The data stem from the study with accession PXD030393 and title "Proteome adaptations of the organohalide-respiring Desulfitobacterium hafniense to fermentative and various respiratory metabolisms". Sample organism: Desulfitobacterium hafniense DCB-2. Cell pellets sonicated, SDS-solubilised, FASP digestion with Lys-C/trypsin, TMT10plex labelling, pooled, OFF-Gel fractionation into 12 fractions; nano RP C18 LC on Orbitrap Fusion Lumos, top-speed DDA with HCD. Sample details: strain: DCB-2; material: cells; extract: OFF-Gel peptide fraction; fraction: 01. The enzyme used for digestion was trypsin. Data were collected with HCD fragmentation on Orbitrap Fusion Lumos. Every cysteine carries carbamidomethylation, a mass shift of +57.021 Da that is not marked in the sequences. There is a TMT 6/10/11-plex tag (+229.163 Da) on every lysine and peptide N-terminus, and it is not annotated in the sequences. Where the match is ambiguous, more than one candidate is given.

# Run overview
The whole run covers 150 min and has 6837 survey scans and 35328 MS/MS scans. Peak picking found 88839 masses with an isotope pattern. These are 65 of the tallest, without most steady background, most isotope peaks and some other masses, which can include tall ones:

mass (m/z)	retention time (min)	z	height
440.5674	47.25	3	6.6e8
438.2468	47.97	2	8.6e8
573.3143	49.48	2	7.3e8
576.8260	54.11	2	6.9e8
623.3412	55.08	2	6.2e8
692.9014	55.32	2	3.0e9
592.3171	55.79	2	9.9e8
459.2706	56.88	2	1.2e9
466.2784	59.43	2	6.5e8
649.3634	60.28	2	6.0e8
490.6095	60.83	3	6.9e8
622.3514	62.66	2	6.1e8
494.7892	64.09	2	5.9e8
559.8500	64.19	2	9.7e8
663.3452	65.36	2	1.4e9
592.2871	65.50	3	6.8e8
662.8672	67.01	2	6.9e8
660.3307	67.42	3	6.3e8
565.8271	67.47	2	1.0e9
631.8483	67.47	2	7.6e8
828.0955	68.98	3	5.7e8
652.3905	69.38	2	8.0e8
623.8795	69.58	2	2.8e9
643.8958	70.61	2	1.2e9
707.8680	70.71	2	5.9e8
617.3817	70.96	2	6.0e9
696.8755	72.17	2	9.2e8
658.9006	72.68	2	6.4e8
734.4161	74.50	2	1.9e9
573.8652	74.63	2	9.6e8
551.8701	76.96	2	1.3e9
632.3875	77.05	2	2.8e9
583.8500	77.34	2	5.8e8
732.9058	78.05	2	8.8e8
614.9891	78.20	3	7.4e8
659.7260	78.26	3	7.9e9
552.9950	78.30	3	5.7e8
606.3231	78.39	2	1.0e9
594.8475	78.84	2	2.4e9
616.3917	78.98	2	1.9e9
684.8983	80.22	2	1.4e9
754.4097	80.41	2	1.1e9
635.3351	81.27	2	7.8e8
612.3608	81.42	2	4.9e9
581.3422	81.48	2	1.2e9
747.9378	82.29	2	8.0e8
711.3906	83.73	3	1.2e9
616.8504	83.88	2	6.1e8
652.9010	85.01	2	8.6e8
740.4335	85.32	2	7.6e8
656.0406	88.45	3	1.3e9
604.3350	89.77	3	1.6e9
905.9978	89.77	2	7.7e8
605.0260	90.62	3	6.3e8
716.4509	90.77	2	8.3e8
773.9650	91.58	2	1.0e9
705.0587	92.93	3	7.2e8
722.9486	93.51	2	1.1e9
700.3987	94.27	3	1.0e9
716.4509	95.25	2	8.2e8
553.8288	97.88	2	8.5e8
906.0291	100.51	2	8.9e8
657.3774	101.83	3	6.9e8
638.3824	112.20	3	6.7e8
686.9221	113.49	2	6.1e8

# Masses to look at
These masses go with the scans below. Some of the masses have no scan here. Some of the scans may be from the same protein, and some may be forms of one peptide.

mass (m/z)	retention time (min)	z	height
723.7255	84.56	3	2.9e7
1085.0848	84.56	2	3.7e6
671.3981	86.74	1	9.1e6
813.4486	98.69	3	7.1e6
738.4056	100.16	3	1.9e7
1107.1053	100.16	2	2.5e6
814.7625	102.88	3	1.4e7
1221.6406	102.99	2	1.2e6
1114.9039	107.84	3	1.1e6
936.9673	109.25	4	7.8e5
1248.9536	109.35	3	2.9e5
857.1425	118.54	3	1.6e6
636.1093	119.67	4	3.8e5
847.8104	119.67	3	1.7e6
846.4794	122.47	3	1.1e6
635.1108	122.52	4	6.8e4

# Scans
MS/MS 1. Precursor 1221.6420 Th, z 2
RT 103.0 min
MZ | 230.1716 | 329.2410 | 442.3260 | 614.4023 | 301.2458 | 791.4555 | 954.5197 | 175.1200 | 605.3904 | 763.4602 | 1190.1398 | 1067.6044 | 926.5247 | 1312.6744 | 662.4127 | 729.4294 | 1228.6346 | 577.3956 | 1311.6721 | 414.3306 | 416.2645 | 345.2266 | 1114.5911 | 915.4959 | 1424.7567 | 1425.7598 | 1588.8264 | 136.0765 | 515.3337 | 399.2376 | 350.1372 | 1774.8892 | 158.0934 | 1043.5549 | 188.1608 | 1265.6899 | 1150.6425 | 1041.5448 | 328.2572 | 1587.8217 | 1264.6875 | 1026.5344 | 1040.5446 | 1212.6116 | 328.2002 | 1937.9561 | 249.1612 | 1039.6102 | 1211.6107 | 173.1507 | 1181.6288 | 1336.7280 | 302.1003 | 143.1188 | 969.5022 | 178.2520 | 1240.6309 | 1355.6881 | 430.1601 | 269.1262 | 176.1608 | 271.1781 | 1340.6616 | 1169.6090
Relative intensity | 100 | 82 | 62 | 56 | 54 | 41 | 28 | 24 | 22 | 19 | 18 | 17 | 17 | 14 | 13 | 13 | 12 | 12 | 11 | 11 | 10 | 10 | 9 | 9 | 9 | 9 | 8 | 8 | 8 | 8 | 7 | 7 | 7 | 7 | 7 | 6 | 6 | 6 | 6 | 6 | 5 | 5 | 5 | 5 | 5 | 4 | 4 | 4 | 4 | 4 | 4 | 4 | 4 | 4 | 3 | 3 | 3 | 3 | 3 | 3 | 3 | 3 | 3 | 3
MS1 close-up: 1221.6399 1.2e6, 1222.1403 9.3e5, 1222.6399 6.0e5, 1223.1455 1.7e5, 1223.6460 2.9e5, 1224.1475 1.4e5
Interpretation: VLYGEYLM(+15.99)NAQGEDVVAGIR
Match probability: 0.99
Labelled peaks: 175.1200 (y1), 345.2266 (y3), 416.2645 (y4), 515.3337 (y5), 614.4023 (y6), 729.4294 (y7), 915.4959 (y9), 1043.5549 (y10), 1114.5911 (y11), 1228.6346 (y12), 329.2410 (b1), 442.3260 (b2), 605.3904 (b3), 662.4127 (b4), 791.4555 (b5), 954.5197 (b6), 1067.6044 (b7), 158.0934 (y1-NH3), 271.1781 (y2-NH3), 328.2002 (y3-NH3), 399.2376 (y4-NH3), 1026.5344 (y10-NH3), 1211.6107 (y12-NH3), 1311.6721 (y13-CH4SO), 1424.7567 (y14-CH4SO), 1587.8217 (y15-CH4SO), 1150.6425 (b8-CH4SO), 1264.6875 (b9-CH4SO), 301.2458 (a1), 414.3306 (a2), 577.3956 (a3), 763.4602 (a5), 926.5247 (a6), 1039.6102 (a7), 302.1003 (int GED), 350.1372 (int YGE), 430.1601 (int QGED), 136.0765 (imm Y), 230.1716 (whole tag), 1212.6116 (y12-NH3 isotope), 1265.6899 (b9-CH4SO isotope), 1312.6744 (y13-CH4SO isotope), 1425.7598 (y14-CH4SO isotope), 1588.8264 (y15-CH4SO isotope)

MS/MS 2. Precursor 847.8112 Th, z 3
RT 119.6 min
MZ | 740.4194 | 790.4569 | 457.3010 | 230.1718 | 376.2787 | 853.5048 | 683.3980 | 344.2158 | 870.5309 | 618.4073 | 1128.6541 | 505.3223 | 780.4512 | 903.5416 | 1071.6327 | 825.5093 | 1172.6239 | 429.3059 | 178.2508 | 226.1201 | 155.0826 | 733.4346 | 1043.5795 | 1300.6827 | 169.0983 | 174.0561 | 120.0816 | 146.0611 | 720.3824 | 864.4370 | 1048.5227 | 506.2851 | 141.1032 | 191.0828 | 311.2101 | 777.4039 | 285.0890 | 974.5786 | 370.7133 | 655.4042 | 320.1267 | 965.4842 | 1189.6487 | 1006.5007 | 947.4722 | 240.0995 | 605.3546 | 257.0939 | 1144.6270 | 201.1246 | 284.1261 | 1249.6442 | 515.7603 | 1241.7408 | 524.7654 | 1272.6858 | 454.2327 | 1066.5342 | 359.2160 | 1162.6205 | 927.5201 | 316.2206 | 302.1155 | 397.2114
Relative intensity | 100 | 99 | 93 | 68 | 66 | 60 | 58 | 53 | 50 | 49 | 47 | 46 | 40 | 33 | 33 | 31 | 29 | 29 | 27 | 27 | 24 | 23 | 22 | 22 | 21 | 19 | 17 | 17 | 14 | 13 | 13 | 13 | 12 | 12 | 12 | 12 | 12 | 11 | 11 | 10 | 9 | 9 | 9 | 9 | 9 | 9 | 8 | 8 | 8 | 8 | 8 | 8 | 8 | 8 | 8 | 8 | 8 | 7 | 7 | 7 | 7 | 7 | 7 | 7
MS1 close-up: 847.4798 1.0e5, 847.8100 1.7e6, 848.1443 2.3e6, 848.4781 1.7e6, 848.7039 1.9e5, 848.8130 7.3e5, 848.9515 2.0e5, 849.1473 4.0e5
Interpretation: NLPEGLW(+3.99)EQIGPALGDIEK
Match probability: 0.90
Labelled peaks: 376.2787 (y1), 505.3223 (y2), 618.4073 (y3), 733.4346 (y4), 790.4569 (y5), 903.5416 (y6), 974.5786 (y7), 1071.6327 (y8), 1128.6541 (y9), 1241.7408 (y10), 344.2158 (b1), 457.3010 (b2), 683.3980 (b4), 740.4194 (b5), 853.5048 (b6), 1043.5795 (b7), 1172.6239 (b8), 1300.6827 (b9), 316.2206 (a1), 429.3059 (a2), 655.4042 (a4), 825.5093 (a6), 1144.6270 (a8), 1272.6858 (a9), 141.1032 (int PA-CO), 155.0826 (int GP), 169.0983 (int PA), 226.1201 (int GPA), 284.1261 (int PEG), 302.1155 (int W(+3.99)E-H2O), 320.1267 (int W(+3.99)E), 397.2114 (int LPEG), 454.2327 (int PALGD), 230.1718 (whole tag)

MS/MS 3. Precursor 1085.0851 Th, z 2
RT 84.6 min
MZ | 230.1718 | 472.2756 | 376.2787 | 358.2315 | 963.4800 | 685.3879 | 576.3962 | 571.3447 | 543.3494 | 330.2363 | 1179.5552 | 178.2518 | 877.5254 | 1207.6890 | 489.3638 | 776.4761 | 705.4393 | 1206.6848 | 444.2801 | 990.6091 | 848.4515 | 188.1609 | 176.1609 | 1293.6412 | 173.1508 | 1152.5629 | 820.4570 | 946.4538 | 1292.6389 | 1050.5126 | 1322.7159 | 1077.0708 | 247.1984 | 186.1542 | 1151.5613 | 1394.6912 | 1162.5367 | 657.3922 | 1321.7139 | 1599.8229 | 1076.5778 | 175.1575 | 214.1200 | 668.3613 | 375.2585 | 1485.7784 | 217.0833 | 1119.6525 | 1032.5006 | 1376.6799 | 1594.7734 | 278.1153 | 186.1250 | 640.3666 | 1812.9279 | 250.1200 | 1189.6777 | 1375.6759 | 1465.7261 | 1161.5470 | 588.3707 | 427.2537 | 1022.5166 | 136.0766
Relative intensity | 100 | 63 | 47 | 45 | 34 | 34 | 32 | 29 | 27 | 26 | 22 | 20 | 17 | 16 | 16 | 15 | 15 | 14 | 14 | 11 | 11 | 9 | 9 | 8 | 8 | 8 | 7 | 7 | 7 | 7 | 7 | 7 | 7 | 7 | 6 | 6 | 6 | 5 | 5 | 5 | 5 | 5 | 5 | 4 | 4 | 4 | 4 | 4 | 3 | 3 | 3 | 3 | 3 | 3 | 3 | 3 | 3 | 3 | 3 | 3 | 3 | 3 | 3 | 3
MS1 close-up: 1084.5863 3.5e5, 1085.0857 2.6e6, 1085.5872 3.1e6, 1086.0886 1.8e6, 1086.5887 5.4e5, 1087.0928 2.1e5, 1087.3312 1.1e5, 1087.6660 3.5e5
Interpretation: QNVNYDSELTAESLK
Match probability: 0.99
Labelled peaks: 376.2787 (y1), 489.3638 (y2), 576.3962 (y3), 705.4393 (y4), 776.4761 (y5), 877.5254 (y6), 990.6091 (y7), 1119.6525 (y8), 1206.6848 (y9), 1321.7139 (y10), 358.2315 (b1), 472.2756 (b2), 571.3447 (b3), 685.3879 (b4), 848.4515 (b5), 963.4800 (b6), 1050.5126 (b7), 1179.5552 (b8), 1292.6389 (b9), 668.3613 (b4-NH3), 946.4538 (b6-NH3), 1032.5006 (b7-H2O), 1161.5470 (b8-H2O), 1162.5367 (b8-NH3), 1375.6759 (b10-H2O), 330.2363 (a1), 444.2801 (a2), 543.3494 (a3), 657.3922 (a4), 820.4570 (a5), 1022.5166 (a7), 1151.5613 (a8), 1076.5778 (precursor-NH3^2), 186.1250 (int NV-CO), 214.1200 (int NV), 217.0833 (int SE), 250.1200 (int NY-CO), 278.1153 (int NY), 136.0766 (imm Y), 230.1718 (whole tag), 1077.0708 (precursor-NH3^2 isotope), 1152.5629 (a8 isotope), 1207.6890 (y9 isotope), 1293.6412 (b9 isotope), 1322.7159 (y10 isotope), 1376.6799 (b10-H2O isotope)

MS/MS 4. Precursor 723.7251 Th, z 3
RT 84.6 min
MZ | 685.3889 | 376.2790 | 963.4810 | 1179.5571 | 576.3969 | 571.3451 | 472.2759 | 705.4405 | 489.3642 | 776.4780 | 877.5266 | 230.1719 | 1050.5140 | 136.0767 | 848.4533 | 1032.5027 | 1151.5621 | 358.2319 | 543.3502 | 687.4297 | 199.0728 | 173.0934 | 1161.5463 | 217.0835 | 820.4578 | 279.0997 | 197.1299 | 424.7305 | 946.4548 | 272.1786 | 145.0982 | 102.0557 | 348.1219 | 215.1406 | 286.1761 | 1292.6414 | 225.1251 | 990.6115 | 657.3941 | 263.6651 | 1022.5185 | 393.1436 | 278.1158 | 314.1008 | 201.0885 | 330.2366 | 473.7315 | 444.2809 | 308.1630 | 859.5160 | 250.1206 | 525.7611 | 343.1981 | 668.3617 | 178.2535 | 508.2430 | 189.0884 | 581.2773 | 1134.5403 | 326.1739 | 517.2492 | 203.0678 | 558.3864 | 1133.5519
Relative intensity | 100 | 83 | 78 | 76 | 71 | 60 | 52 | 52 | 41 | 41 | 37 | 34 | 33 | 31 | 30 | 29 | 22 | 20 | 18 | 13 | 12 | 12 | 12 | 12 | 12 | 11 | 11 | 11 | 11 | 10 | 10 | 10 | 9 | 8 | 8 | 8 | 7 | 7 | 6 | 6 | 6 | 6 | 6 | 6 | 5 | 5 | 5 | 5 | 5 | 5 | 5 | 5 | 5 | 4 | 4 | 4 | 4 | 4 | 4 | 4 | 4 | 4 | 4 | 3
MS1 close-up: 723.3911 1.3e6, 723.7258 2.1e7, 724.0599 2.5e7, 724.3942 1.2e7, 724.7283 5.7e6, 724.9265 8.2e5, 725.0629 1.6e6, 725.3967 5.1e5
The same neutral mass as scan 3, in a different charge state and at about the same time. Recurring here: that scan's b9, y1, y2, y3, y4, y5, y6 and y7.
Interpretation: QNVNYDSELTAESLK
Match probability: 0.99
Labelled peaks: 376.2790 (y1), 489.3642 (y2), 576.3969 (y3), 705.4405 (y4), 776.4780 (y5), 877.5266 (y6), 990.6115 (y7), 358.2319 (b1), 472.2759 (b2), 571.3451 (b3), 685.3889 (b4), 848.4533 (b5), 963.4810 (b6), 1050.5140 (b7), 1179.5571 (b8), 1292.6414 (b9), 558.3864 (y3-H2O), 687.4297 (y4-H2O), 859.5160 (y6-H2O), 668.3617 (b4-NH3), 946.4548 (b6-NH3), 1032.5027 (b7-H2O), 1161.5463 (b8-H2O), 330.2366 (a1), 444.2809 (a2), 543.3502 (a3), 657.3941 (a4), 820.4578 (a5), 1022.5185 (a7), 1151.5621 (a8), 145.0982 (int TA-CO), 173.0934 (int TA), 189.0884 (int SE-CO), 197.1299 (int LT-H2O), 199.0728 (int SE-H2O), 201.0885 (int AE), 203.0678 (int DS), 215.1406 (int LT), 217.0835 (int SE), 250.1206 (int NY-CO), 278.1158 (int NY), 279.0997 (int YD), 286.1761 (int LTA), 393.1436 (int NYD), 102.0557 (imm E), 136.0767 (imm Y), 230.1719 (whole tag)

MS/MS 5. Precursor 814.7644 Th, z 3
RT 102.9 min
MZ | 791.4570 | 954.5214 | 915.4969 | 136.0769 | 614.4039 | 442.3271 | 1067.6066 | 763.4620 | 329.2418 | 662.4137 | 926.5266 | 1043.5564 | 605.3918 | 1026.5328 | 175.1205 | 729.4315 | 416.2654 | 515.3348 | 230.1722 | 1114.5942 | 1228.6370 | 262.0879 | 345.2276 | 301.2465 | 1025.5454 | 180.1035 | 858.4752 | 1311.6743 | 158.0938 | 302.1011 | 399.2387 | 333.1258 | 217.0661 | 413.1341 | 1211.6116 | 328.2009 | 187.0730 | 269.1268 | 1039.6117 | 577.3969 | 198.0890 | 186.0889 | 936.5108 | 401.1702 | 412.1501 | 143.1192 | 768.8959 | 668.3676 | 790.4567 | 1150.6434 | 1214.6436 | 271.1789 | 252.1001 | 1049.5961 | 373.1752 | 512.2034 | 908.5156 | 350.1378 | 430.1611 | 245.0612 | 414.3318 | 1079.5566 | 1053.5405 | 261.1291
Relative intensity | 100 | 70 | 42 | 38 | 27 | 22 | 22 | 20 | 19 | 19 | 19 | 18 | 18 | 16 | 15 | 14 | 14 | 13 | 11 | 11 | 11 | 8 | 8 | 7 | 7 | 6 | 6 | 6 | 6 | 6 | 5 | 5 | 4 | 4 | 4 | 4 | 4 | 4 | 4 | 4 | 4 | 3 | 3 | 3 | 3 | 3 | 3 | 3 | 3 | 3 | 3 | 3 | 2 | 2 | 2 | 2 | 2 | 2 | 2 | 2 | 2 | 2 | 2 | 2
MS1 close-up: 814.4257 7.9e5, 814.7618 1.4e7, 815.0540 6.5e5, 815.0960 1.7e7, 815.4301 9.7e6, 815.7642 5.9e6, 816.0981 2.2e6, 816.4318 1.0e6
The same neutral mass as scan 1, in a different charge state and at about the same time. Recurring here: that scan's y4, y5, y6, y7, y9, y10, y11 and y12.
Interpretation: VLYGEYLM(+15.99)NAQGEDVVAGIR
Match probability: 0.99
Labelled peaks: 175.1205 (y1), 345.2276 (y3), 416.2654 (y4), 515.3348 (y5), 614.4039 (y6), 729.4315 (y7), 858.4752 (y8), 915.4969 (y9), 1043.5564 (y10), 1114.5942 (y11), 1228.6370 (y12), 329.2418 (b1), 442.3271 (b2), 605.3918 (b3), 662.4137 (b4), 791.4570 (b5), 954.5214 (b6), 1067.6066 (b7), 1214.6436 (b8), 158.0938 (y1-NH3), 271.1789 (y2-NH3), 328.2009 (y3-NH3), 399.2387 (y4-NH3), 1025.5454 (y10-H2O), 1026.5328 (y10-NH3), 1211.6116 (y12-NH3), 1311.6743 (y13-CH4SO), 936.5108 (b6-H2O), 1049.5961 (b7-H2O), 1150.6434 (b8-CH4SO), 301.2465 (a1), 414.3318 (a2), 577.3969 (a3), 763.4620 (a5), 926.5266 (a6), 1039.6117 (a7), 186.0889 (int NA), 187.0730 (int GE), 261.1291 (int LM(+15.99)), 262.0879 (int M(+15.99)N), 302.1011 (int GED), 333.1258 (int M(+15.99)NA), 350.1378 (int YGE), 401.1702 (int GEDV), 430.1611 (int QGED), 136.0769 (imm Y), 230.1722 (whole tag)

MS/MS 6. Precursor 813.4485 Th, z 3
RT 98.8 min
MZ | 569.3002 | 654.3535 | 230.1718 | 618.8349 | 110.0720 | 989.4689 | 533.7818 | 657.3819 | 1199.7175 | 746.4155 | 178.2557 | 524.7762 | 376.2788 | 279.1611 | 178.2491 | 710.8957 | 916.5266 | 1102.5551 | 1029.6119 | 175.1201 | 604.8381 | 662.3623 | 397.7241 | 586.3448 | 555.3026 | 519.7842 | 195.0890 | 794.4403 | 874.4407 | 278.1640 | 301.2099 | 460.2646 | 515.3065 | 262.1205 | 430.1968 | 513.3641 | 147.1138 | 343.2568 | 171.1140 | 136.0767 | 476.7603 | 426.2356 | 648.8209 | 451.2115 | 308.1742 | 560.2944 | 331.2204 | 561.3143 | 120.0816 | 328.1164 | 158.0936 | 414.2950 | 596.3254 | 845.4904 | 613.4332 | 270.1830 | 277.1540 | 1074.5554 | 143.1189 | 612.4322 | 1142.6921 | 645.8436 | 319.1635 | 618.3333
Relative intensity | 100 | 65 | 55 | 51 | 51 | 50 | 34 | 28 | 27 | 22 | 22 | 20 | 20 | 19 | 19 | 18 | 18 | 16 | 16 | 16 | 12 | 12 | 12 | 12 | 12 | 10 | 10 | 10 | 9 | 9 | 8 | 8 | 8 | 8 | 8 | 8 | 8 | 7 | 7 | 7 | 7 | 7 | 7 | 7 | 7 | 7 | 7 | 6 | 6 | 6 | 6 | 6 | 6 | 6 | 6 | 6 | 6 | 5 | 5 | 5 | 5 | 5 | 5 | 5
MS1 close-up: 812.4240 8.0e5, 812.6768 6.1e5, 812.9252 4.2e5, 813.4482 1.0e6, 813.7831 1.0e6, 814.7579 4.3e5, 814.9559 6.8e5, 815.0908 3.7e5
Interpretation: TETTPDDIHGILAAQGILTSR
Match probability: 0.99
Labelled peaks: 175.1201 (y1), 845.4904 (y8), 916.5266 (y9), 1029.6119 (y10), 515.3065 (y10^2), 1142.6921 (y11), 1199.7175 (y12), 331.2204 (b1), 460.2646 (b2), 561.3143 (b3), 662.3623 (b4), 874.4407 (b6), 989.4689 (b7), 1102.5551 (b8), 648.8209 (b10^2), 158.0936 (y1-NH3), 1074.5554 (a8), 308.1742 (int IHG), 328.1164 (int PDD), 110.0720 (imm H), 230.1718 (whole tag)

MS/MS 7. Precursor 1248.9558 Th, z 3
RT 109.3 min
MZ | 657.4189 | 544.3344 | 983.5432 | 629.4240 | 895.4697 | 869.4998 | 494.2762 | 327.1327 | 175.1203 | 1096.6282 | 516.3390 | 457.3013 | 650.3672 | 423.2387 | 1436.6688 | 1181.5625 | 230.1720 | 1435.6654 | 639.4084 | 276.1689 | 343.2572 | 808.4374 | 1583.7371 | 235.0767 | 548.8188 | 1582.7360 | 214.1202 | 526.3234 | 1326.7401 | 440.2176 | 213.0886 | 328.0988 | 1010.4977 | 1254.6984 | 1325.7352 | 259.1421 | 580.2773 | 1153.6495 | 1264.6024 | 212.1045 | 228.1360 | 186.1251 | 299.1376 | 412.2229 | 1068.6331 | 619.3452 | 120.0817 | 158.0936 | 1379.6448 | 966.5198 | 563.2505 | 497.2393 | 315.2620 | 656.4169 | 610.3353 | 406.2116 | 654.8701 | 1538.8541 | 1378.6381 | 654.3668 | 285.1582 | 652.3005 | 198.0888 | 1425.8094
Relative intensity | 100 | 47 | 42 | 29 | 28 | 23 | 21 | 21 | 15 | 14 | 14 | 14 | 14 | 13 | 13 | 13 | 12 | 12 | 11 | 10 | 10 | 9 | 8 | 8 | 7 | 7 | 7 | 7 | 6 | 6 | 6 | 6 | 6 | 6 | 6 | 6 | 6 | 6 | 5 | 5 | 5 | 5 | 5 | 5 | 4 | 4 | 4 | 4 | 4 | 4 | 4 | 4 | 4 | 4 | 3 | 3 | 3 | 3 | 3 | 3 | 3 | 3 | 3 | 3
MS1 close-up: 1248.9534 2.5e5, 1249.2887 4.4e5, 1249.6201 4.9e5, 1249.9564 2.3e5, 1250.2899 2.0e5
Interpretation: INSIPDNIGTAVNVQSM(+15.99)VFGNM(+15.99)GNDSGTGVAFTR
Match probability: 0.99
Labelled peaks: 175.1203 (y1), 276.1689 (y2), 423.2387 (y3), 494.2762 (y4), 650.3672 (y6), 808.4374 (y8), 895.4697 (y9), 1010.4977 (y10), 1181.5625 (y12), 343.2572 (b1), 457.3013 (b2), 544.3344 (b3), 657.4189 (b4), 869.4998 (b6), 983.5432 (b7), 1096.6282 (b8), 1153.6495 (b9), 1254.6984 (b10), 1325.7352 (b11), 1538.8541 (b13), 158.0936 (y1-NH3), 259.1421 (y2-NH3), 406.2116 (y3-NH3), 497.2393 (y10-NH3^2), 1264.6024 (y13-CH4SO), 1378.6381 (y14-CH4SO), 1435.6654 (y15-CH4SO), 1582.7360 (y16-CH4SO), 526.3234 (b3-H2O), 639.4084 (b4-H2O), 966.5198 (b7-NH3), 315.2620 (a1), 516.3390 (a3), 629.4240 (a4), 1068.6331 (a8), 186.1251 (int VN-CO), 213.0886 (int PD), 214.1202 (int VN), 228.1360 (int NI), 235.0767 (int SM(+15.99)), 285.1582 (int NIG), 327.1327 (int PDN), 412.2229 (int NSIP), 440.2176 (int IPDN), 120.0817 (imm F), 230.1720 (whole tag), 1326.7401 (b11 isotope), 1379.6448 (y14-CH4SO isotope), 1436.6688 (y15-CH4SO isotope), 1583.7371 (y16-CH4SO isotope)

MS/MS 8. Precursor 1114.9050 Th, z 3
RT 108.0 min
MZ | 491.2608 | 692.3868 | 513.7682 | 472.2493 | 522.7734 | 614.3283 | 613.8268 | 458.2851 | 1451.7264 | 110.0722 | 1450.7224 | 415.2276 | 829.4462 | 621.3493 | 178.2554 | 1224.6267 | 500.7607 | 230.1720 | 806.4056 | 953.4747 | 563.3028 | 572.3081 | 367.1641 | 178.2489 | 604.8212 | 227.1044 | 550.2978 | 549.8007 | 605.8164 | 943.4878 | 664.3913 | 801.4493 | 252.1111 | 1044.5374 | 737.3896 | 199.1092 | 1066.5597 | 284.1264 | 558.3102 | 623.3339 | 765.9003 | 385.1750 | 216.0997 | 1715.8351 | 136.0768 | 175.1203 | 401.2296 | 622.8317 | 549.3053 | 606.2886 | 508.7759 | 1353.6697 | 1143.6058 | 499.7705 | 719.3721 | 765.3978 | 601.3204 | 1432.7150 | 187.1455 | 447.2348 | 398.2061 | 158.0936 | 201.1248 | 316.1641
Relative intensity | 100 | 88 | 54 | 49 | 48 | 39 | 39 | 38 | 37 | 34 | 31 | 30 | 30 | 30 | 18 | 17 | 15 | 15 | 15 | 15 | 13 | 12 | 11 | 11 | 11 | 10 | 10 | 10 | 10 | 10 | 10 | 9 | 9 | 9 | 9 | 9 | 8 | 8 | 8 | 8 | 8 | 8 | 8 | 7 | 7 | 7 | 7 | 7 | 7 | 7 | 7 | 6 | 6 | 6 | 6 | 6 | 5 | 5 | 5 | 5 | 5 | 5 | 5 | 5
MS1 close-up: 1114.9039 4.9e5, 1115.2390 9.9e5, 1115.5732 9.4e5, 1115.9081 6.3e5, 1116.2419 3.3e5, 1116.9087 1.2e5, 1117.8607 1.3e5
Interpretation: IDYAHNTVTIDGVTYPEGTLFSIDGTTGR
Match probability: 0.99
Labelled peaks: 175.1203 (y1), 491.2608 (y5), 606.2886 (y6), 719.3721 (y7), 806.4056 (y8), 953.4747 (y9), 1066.5597 (y10), 1224.6267 (y12), 1353.6697 (y13), 1450.7224 (y14), 458.2851 (b2), 621.3493 (b3), 692.3868 (b4), 829.4462 (b5), 415.2276 (b5^2), 943.4878 (b6), 472.2493 (b6^2), 1044.5374 (b7), 522.7734 (b7^2), 1143.6058 (b8), 572.3081 (b8^2), 622.8317 (b9^2), 765.3978 (b12^2), 158.0936 (y1-NH3), 316.1641 (y3-NH3), 1432.7150 (y14-H2O), 513.7682 (b7-H2O^2), 563.3028 (b8-H2O^2), 613.8268 (b9-H2O^2), 664.3913 (a4), 801.4493 (a5), 199.1092 (int PE-CO), 201.1248 (int TV), 216.0997 (int NT), 227.1044 (int PE), 252.1111 (int HN), 284.1264 (int PEG), 385.1750 (int PEGT), 110.0722 (imm H), 136.0768 (imm Y), 230.1720 (whole tag), 614.3283 (b9-H2O^2 isotope), 623.3339 (b9^2 isotope), 765.9003 (b12^2 isotope), 1451.7264 (y14 isotope)

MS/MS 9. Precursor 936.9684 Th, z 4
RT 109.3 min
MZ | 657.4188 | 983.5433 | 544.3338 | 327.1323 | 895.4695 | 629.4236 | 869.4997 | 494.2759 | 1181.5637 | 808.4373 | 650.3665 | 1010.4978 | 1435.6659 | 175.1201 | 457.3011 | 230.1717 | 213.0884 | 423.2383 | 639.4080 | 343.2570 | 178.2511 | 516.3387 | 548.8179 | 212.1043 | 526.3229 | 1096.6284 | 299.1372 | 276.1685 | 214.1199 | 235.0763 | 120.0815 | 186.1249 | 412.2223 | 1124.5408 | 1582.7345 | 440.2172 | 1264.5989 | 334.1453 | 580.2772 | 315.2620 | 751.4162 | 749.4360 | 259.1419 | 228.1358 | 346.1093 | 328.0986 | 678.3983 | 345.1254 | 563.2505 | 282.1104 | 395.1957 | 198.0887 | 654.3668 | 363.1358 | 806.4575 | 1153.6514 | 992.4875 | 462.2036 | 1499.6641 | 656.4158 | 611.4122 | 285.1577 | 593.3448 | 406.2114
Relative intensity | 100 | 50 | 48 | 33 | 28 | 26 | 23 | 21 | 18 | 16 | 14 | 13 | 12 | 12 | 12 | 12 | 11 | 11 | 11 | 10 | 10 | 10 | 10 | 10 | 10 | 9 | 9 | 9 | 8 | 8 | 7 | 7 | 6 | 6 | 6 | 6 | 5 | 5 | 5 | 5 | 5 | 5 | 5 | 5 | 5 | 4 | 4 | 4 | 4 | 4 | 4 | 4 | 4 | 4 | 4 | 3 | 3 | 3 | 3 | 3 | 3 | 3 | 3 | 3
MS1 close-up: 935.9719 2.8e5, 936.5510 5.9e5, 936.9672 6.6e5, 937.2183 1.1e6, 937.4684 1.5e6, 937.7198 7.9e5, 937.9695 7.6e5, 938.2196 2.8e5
The same neutral mass as scan 7, in a different charge state and at about the same time. The peaks in common include that scan's y2, y3, y4, y6, y8, y9, y10 and y12.
Interpretation: INSIPDNIGTAVNVQSM(+15.99)VFGNM(+15.99)GNDSGTGVAFTR
Match probability: 0.99
Labelled peaks: 175.1201 (y1), 276.1685 (y2), 423.2383 (y3), 494.2759 (y4), 593.3448 (y5), 650.3665 (y6), 751.4162 (y7), 808.4373 (y8), 895.4695 (y9), 1010.4978 (y10), 1124.5408 (y11), 1181.5637 (y12), 1499.6641 (y15), 343.2570 (b1), 457.3011 (b2), 544.3338 (b3), 657.4188 (b4), 869.4997 (b6), 983.5433 (b7), 1096.6284 (b8), 1153.6514 (b9), 259.1419 (y2-NH3), 406.2114 (y3-NH3), 992.4875 (y10-H2O), 1264.5989 (y13-CH4SO), 1435.6659 (y15-CH4SO), 1582.7345 (y16-CH4SO), 526.3229 (b3-H2O), 639.4080 (b4-H2O), 315.2620 (a1), 516.3387 (a3), 629.4236 (a4), 186.1249 (int VN-CO), 213.0884 (int PD), 214.1199 (int VN), 228.1358 (int NI), 235.0763 (int SM(+15.99)), 285.1577 (int NIG), 327.1323 (int PDN), 334.1453 (int SM(+15.99)V), 345.1254 (int QSM(+15.99)-H2O), 363.1358 (int QSM(+15.99)), 412.2223 (int NSIP), 440.2172 (int IPDN), 462.2036 (int VQSM(+15.99)), 120.0815 (imm F), 230.1717 (whole tag)

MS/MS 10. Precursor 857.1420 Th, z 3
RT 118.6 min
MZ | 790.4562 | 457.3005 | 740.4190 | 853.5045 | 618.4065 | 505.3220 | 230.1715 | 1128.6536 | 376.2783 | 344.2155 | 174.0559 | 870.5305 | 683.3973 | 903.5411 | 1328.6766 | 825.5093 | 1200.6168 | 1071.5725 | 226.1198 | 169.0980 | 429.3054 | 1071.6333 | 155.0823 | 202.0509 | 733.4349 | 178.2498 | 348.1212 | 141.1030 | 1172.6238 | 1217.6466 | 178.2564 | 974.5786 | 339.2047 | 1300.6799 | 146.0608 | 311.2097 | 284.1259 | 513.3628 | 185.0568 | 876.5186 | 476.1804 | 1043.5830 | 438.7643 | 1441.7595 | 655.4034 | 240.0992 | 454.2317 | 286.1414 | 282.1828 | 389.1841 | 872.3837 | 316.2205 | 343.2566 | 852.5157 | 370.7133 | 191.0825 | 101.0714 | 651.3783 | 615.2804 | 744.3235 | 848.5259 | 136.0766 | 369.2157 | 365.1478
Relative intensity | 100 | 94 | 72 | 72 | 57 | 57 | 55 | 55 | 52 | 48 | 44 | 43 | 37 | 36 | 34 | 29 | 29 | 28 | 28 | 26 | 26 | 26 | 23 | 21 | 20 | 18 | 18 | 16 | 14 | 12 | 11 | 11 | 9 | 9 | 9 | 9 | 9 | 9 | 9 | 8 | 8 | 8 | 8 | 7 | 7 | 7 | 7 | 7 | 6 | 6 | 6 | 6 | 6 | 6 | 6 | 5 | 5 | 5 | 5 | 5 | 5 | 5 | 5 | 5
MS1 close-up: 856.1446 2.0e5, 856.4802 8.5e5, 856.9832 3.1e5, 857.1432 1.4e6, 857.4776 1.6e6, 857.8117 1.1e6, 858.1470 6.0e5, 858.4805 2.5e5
Against scan 2, this peptide measures about 27.99 Da heavier. Recurring here: scan 2's y2, y3, y4, y5, y6, y7, y8 and y9. Moved by the same mass: scan 2's b7 to 1071.5725, b8 to 1200.6168, b9 to 1328.6766.
Interpretation: NLPEGLW(+31.99)EQIGPALGDIEK
Match probability: 0.90
Labelled peaks: 376.2783 (y1), 505.3220 (y2), 618.4065 (y3), 733.4349 (y4), 790.4562 (y5), 903.5411 (y6), 974.5786 (y7), 1071.6333 (y8), 1128.6536 (y9), 344.2155 (b1), 457.3005 (b2), 683.3973 (b4), 740.4190 (b5), 853.5045 (b6), 1071.5725 (b7), 1200.6168 (b8), 1328.6766 (b9), 1441.7595 (b10), 316.2205 (a1), 429.3054 (a2), 655.4034 (a4), 825.5093 (a6), 1043.5830 (a7), 1172.6238 (a8), 1300.6799 (a9), 141.1030 (int PA-CO), 155.0823 (int GP), 169.0980 (int PA), 226.1198 (int GPA), 282.1828 (int PAL), 284.1259 (int PEG), 286.1414 (int LGD), 339.2047 (int IGPA), 348.1212 (int W(+31.99)E), 389.1841 (int GLW(+31.99)), 454.2317 (int PALGD), 476.1804 (int W(+31.99)EQ), 615.2804 (int PEGLW(+31.99)), 744.3235 (int PEGLW(+31.99)E), 101.0714 (imm Q), 230.1715 (whole tag)

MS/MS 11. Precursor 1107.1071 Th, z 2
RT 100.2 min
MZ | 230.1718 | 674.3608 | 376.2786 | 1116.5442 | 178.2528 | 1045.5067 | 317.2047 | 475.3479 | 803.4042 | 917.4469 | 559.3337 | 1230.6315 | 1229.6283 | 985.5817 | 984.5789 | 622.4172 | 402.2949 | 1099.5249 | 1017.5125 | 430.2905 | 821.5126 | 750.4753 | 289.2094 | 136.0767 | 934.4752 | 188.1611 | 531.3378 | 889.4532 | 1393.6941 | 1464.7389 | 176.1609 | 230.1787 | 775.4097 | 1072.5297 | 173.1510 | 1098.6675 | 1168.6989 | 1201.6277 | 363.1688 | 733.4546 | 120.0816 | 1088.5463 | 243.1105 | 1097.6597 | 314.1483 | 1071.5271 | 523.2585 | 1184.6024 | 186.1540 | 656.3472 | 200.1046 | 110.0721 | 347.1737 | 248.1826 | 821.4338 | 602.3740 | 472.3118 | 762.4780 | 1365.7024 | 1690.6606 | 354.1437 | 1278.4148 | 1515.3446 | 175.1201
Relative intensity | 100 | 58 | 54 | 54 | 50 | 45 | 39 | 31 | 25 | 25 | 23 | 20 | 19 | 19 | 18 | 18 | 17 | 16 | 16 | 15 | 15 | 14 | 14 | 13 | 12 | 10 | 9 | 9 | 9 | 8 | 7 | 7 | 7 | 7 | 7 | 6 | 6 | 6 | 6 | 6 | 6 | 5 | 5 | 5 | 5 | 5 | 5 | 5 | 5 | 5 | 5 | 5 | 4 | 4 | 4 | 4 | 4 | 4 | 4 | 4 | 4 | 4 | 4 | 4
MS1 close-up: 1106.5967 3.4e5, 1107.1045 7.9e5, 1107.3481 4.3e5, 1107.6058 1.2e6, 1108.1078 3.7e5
Interpretation: SLEDENQAIYAQFVK
Match probability: 0.99
Labelled peaks: 376.2786 (y1), 475.3479 (y2), 622.4172 (y3), 750.4753 (y4), 821.5126 (y5), 984.5789 (y6), 1097.6597 (y7), 1168.6989 (y8), 317.2047 (b1), 430.2905 (b2), 559.3337 (b3), 674.3608 (b4), 803.4042 (b5), 917.4469 (b6), 1045.5067 (b7), 1116.5442 (b8), 1229.6283 (b9), 733.4546 (y4-NH3), 656.3472 (b4-H2O), 1099.5249 (b8-NH3), 289.2094 (a1), 402.2949 (a2), 531.3378 (a3), 775.4097 (a5), 889.4532 (a6), 1017.5125 (a7), 1088.5463 (a8), 1201.6277 (a9), 200.1046 (int QA), 243.1105 (int NQ), 314.1483 (int NQA), 347.1737 (int AQF), 363.1688 (int YAQ), 120.0816 (imm F), 136.0767 (imm Y), 230.1718 (whole tag), 985.5817 (y6 isotope), 1098.6675 (y7 isotope), 1230.6315 (b9 isotope)

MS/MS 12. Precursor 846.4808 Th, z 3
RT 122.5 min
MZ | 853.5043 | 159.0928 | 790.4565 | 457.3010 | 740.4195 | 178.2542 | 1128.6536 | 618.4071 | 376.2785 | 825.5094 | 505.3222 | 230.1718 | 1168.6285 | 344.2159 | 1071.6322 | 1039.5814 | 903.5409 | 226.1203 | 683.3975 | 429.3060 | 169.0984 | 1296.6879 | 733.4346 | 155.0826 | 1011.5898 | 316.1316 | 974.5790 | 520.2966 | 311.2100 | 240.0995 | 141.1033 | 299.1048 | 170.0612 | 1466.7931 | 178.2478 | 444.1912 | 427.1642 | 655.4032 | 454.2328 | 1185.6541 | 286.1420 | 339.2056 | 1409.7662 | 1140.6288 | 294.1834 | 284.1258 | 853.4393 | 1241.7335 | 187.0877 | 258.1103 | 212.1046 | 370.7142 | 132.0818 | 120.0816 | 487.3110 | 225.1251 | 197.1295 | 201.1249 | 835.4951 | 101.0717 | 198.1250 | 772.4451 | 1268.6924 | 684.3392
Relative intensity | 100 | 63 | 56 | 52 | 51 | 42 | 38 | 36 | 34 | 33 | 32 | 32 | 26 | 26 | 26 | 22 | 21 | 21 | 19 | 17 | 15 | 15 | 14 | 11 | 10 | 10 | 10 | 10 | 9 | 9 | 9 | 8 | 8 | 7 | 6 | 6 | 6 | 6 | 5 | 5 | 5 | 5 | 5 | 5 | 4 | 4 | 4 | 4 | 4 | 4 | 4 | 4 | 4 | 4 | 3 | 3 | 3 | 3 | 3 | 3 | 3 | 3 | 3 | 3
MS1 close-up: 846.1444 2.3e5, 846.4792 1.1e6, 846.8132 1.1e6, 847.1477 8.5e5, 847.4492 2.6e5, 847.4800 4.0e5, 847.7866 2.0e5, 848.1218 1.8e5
Compared with scan 2, this peptide measures about 3.99 Da lighter. The peaks in common include scan 2's y3, y4, y5, y6, y7, y8, y9 and y10. Moved by the same mass: scan 2's b7 to 1039.5814, b8 to 1168.6285, b9 to 1296.6879.
Interpretation: NLPEGLWEQIGPALGDIEK
Match probability: 0.99
Labelled peaks: 376.2785 (y1), 505.3222 (y2), 618.4071 (y3), 733.4346 (y4), 790.4565 (y5), 903.5409 (y6), 974.5790 (y7), 1071.6322 (y8), 1128.6536 (y9), 1241.7335 (y10), 344.2159 (b1), 457.3010 (b2), 683.3975 (b4), 740.4195 (b5), 853.5043 (b6), 1039.5814 (b7), 1168.6285 (b8), 1296.6879 (b9), 1409.7662 (b10), 1466.7931 (b11), 487.3110 (y2-H2O), 772.4451 (y5-H2O), 835.4951 (b6-H2O), 429.3060 (a2), 655.4032 (a4), 825.5094 (a6), 1011.5898 (a7), 1140.6288 (a8), 1268.6924 (a9), 141.1033 (int PA-CO), 155.0826 (int GP), 169.0984 (int PA), 226.1203 (int GPA), 240.0995 (int EQ-H2O), 258.1103 (int EQ), 284.1258 (int PEG), 286.1420 (int LGD), 316.1316 (int WE), 339.2056 (int IGPA), 444.1912 (int WEQ), 454.2328 (int PALGD), 101.0717 (imm Q), 159.0928 (imm W), 230.1718 (whole tag)

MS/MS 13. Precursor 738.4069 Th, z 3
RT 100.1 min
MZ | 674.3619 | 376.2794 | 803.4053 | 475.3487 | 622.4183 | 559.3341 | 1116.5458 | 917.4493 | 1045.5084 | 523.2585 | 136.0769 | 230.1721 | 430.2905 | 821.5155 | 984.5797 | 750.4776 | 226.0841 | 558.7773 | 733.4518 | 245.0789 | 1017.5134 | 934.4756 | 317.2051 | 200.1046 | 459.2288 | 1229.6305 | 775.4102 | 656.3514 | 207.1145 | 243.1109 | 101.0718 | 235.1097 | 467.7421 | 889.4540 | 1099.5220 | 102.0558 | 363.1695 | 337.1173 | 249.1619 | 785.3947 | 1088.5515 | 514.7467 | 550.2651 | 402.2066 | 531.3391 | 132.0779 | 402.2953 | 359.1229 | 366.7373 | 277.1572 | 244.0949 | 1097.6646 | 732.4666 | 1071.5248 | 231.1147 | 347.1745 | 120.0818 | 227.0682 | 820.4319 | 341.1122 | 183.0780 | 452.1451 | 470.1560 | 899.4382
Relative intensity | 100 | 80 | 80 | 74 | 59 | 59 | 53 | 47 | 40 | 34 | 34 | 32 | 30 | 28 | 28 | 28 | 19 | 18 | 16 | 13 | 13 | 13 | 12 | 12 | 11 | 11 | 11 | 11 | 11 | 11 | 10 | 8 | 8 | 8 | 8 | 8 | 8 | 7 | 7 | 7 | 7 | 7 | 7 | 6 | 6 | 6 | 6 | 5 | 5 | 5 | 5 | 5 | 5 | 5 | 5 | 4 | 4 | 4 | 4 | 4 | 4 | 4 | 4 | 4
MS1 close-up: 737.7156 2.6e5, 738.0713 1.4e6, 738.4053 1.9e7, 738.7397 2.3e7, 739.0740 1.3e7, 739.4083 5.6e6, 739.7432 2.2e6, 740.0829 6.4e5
The same neutral mass as scan 11, in a different charge state and at about the same time. The peaks in common include scan 11's b9, y1, y2, y3, y4, y5, y6 and y7.
Interpretation: SLEDENQAIYAQFVK
Match probability: 0.99
Labelled peaks: 376.2794 (y1), 475.3487 (y2), 622.4183 (y3), 750.4776 (y4), 821.5155 (y5), 984.5797 (y6), 1097.6646 (y7), 317.2051 (b1), 430.2905 (b2), 559.3341 (b3), 674.3619 (b4), 803.4053 (b5), 917.4493 (b6), 1045.5084 (b7), 1116.5458 (b8), 1229.6305 (b9), 732.4666 (y4-H2O), 733.4518 (y4-NH3), 656.3514 (b4-H2O), 785.3947 (b5-H2O), 899.4382 (b6-H2O), 1099.5220 (b8-NH3), 402.2953 (a2), 531.3391 (a3), 775.4102 (a5), 889.4540 (a6), 1017.5134 (a7), 1088.5515 (a8), 200.1046 (int QA), 207.1145 (int YA-CO), 226.0841 (int EN-H2O), 227.0682 (int ED-H2O), 235.1097 (int YA), 243.1109 (int NQ), 244.0949 (int EN), 245.0789 (int ED), 249.1619 (int IY-CO), 277.1572 (int IY), 341.1122 (int DEN-H2O), 347.1745 (int AQF), 359.1229 (int DEN), 363.1695 (int YAQ), 101.0718 (imm Q), 102.0558 (imm E), 120.0818 (imm F), 136.0769 (imm Y), 230.1721 (whole tag)

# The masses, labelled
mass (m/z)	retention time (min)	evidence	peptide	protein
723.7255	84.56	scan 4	QNVNYDSELTAESLK	Pyruvate, phosphate dikinase (B8FUI7)
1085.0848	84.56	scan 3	QNVNYDSELTAESLK	Pyruvate, phosphate dikinase (B8FUI7)
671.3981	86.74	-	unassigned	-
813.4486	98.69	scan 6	TETTPDDIHGILAAQGILTSR	Pyruvate, phosphate dikinase (B8FUI7)
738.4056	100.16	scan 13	SLEDENQAIYAQFVK	Pyruvate, phosphate dikinase (B8FUI7)
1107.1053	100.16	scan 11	SLEDENQAIYAQFVK	Pyruvate, phosphate dikinase (B8FUI7)
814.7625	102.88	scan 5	VLYGEYLM(+15.99)NAQGEDVVAGIR	Pyruvate, phosphate dikinase (B8FUI7)
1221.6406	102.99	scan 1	VLYGEYLM(+15.99)NAQGEDVVAGIR	Pyruvate, phosphate dikinase (B8FUI7)
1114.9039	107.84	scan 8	IDYAHNTVTIDGVTYPEGTLFSIDGTTGR	Pyruvate, phosphate dikinase (B8FUI7)
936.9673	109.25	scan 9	INSIPDNIGTAVNVQSM(+15.99)VFGNM(+15.99)GNDSGTGVAFTR	Pyruvate, phosphate dikinase (B8FUI7)
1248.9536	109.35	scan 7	INSIPDNIGTAVNVQSM(+15.99)VFGNM(+15.99)GNDSGTGVAFTR	Pyruvate, phosphate dikinase (B8FUI7)
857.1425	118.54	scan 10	NLPEGLW(+31.99)EQIGPALGDIEK	Pyruvate, phosphate dikinase (B8FUI7)
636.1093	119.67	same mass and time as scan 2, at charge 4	NLPEGLW(+3.99)EQIGPALGDIEK	Pyruvate, phosphate dikinase (B8FUI7)
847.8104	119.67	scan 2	NLPEGLW(+3.99)EQIGPALGDIEK	Pyruvate, phosphate dikinase (B8FUI7)
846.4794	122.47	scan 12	NLPEGLWEQIGPALGDIEK	Pyruvate, phosphate dikinase (B8FUI7)
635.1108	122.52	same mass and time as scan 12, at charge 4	NLPEGLWEQIGPALGDIEK	Pyruvate, phosphate dikinase (B8FUI7)

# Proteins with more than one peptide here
- Scans 1, 2, 3, 4, 5, 6, 7, 8, 9, 10, 11, 12 and 13: 7 peptides of Pyruvate, phosphate dikinase (Dhaf_4251, B8FUI7). These scans cover residues 57-75, 164-178, 226-259, 267-286, 293-307, 427-447 and 474-502 of its 882 residues.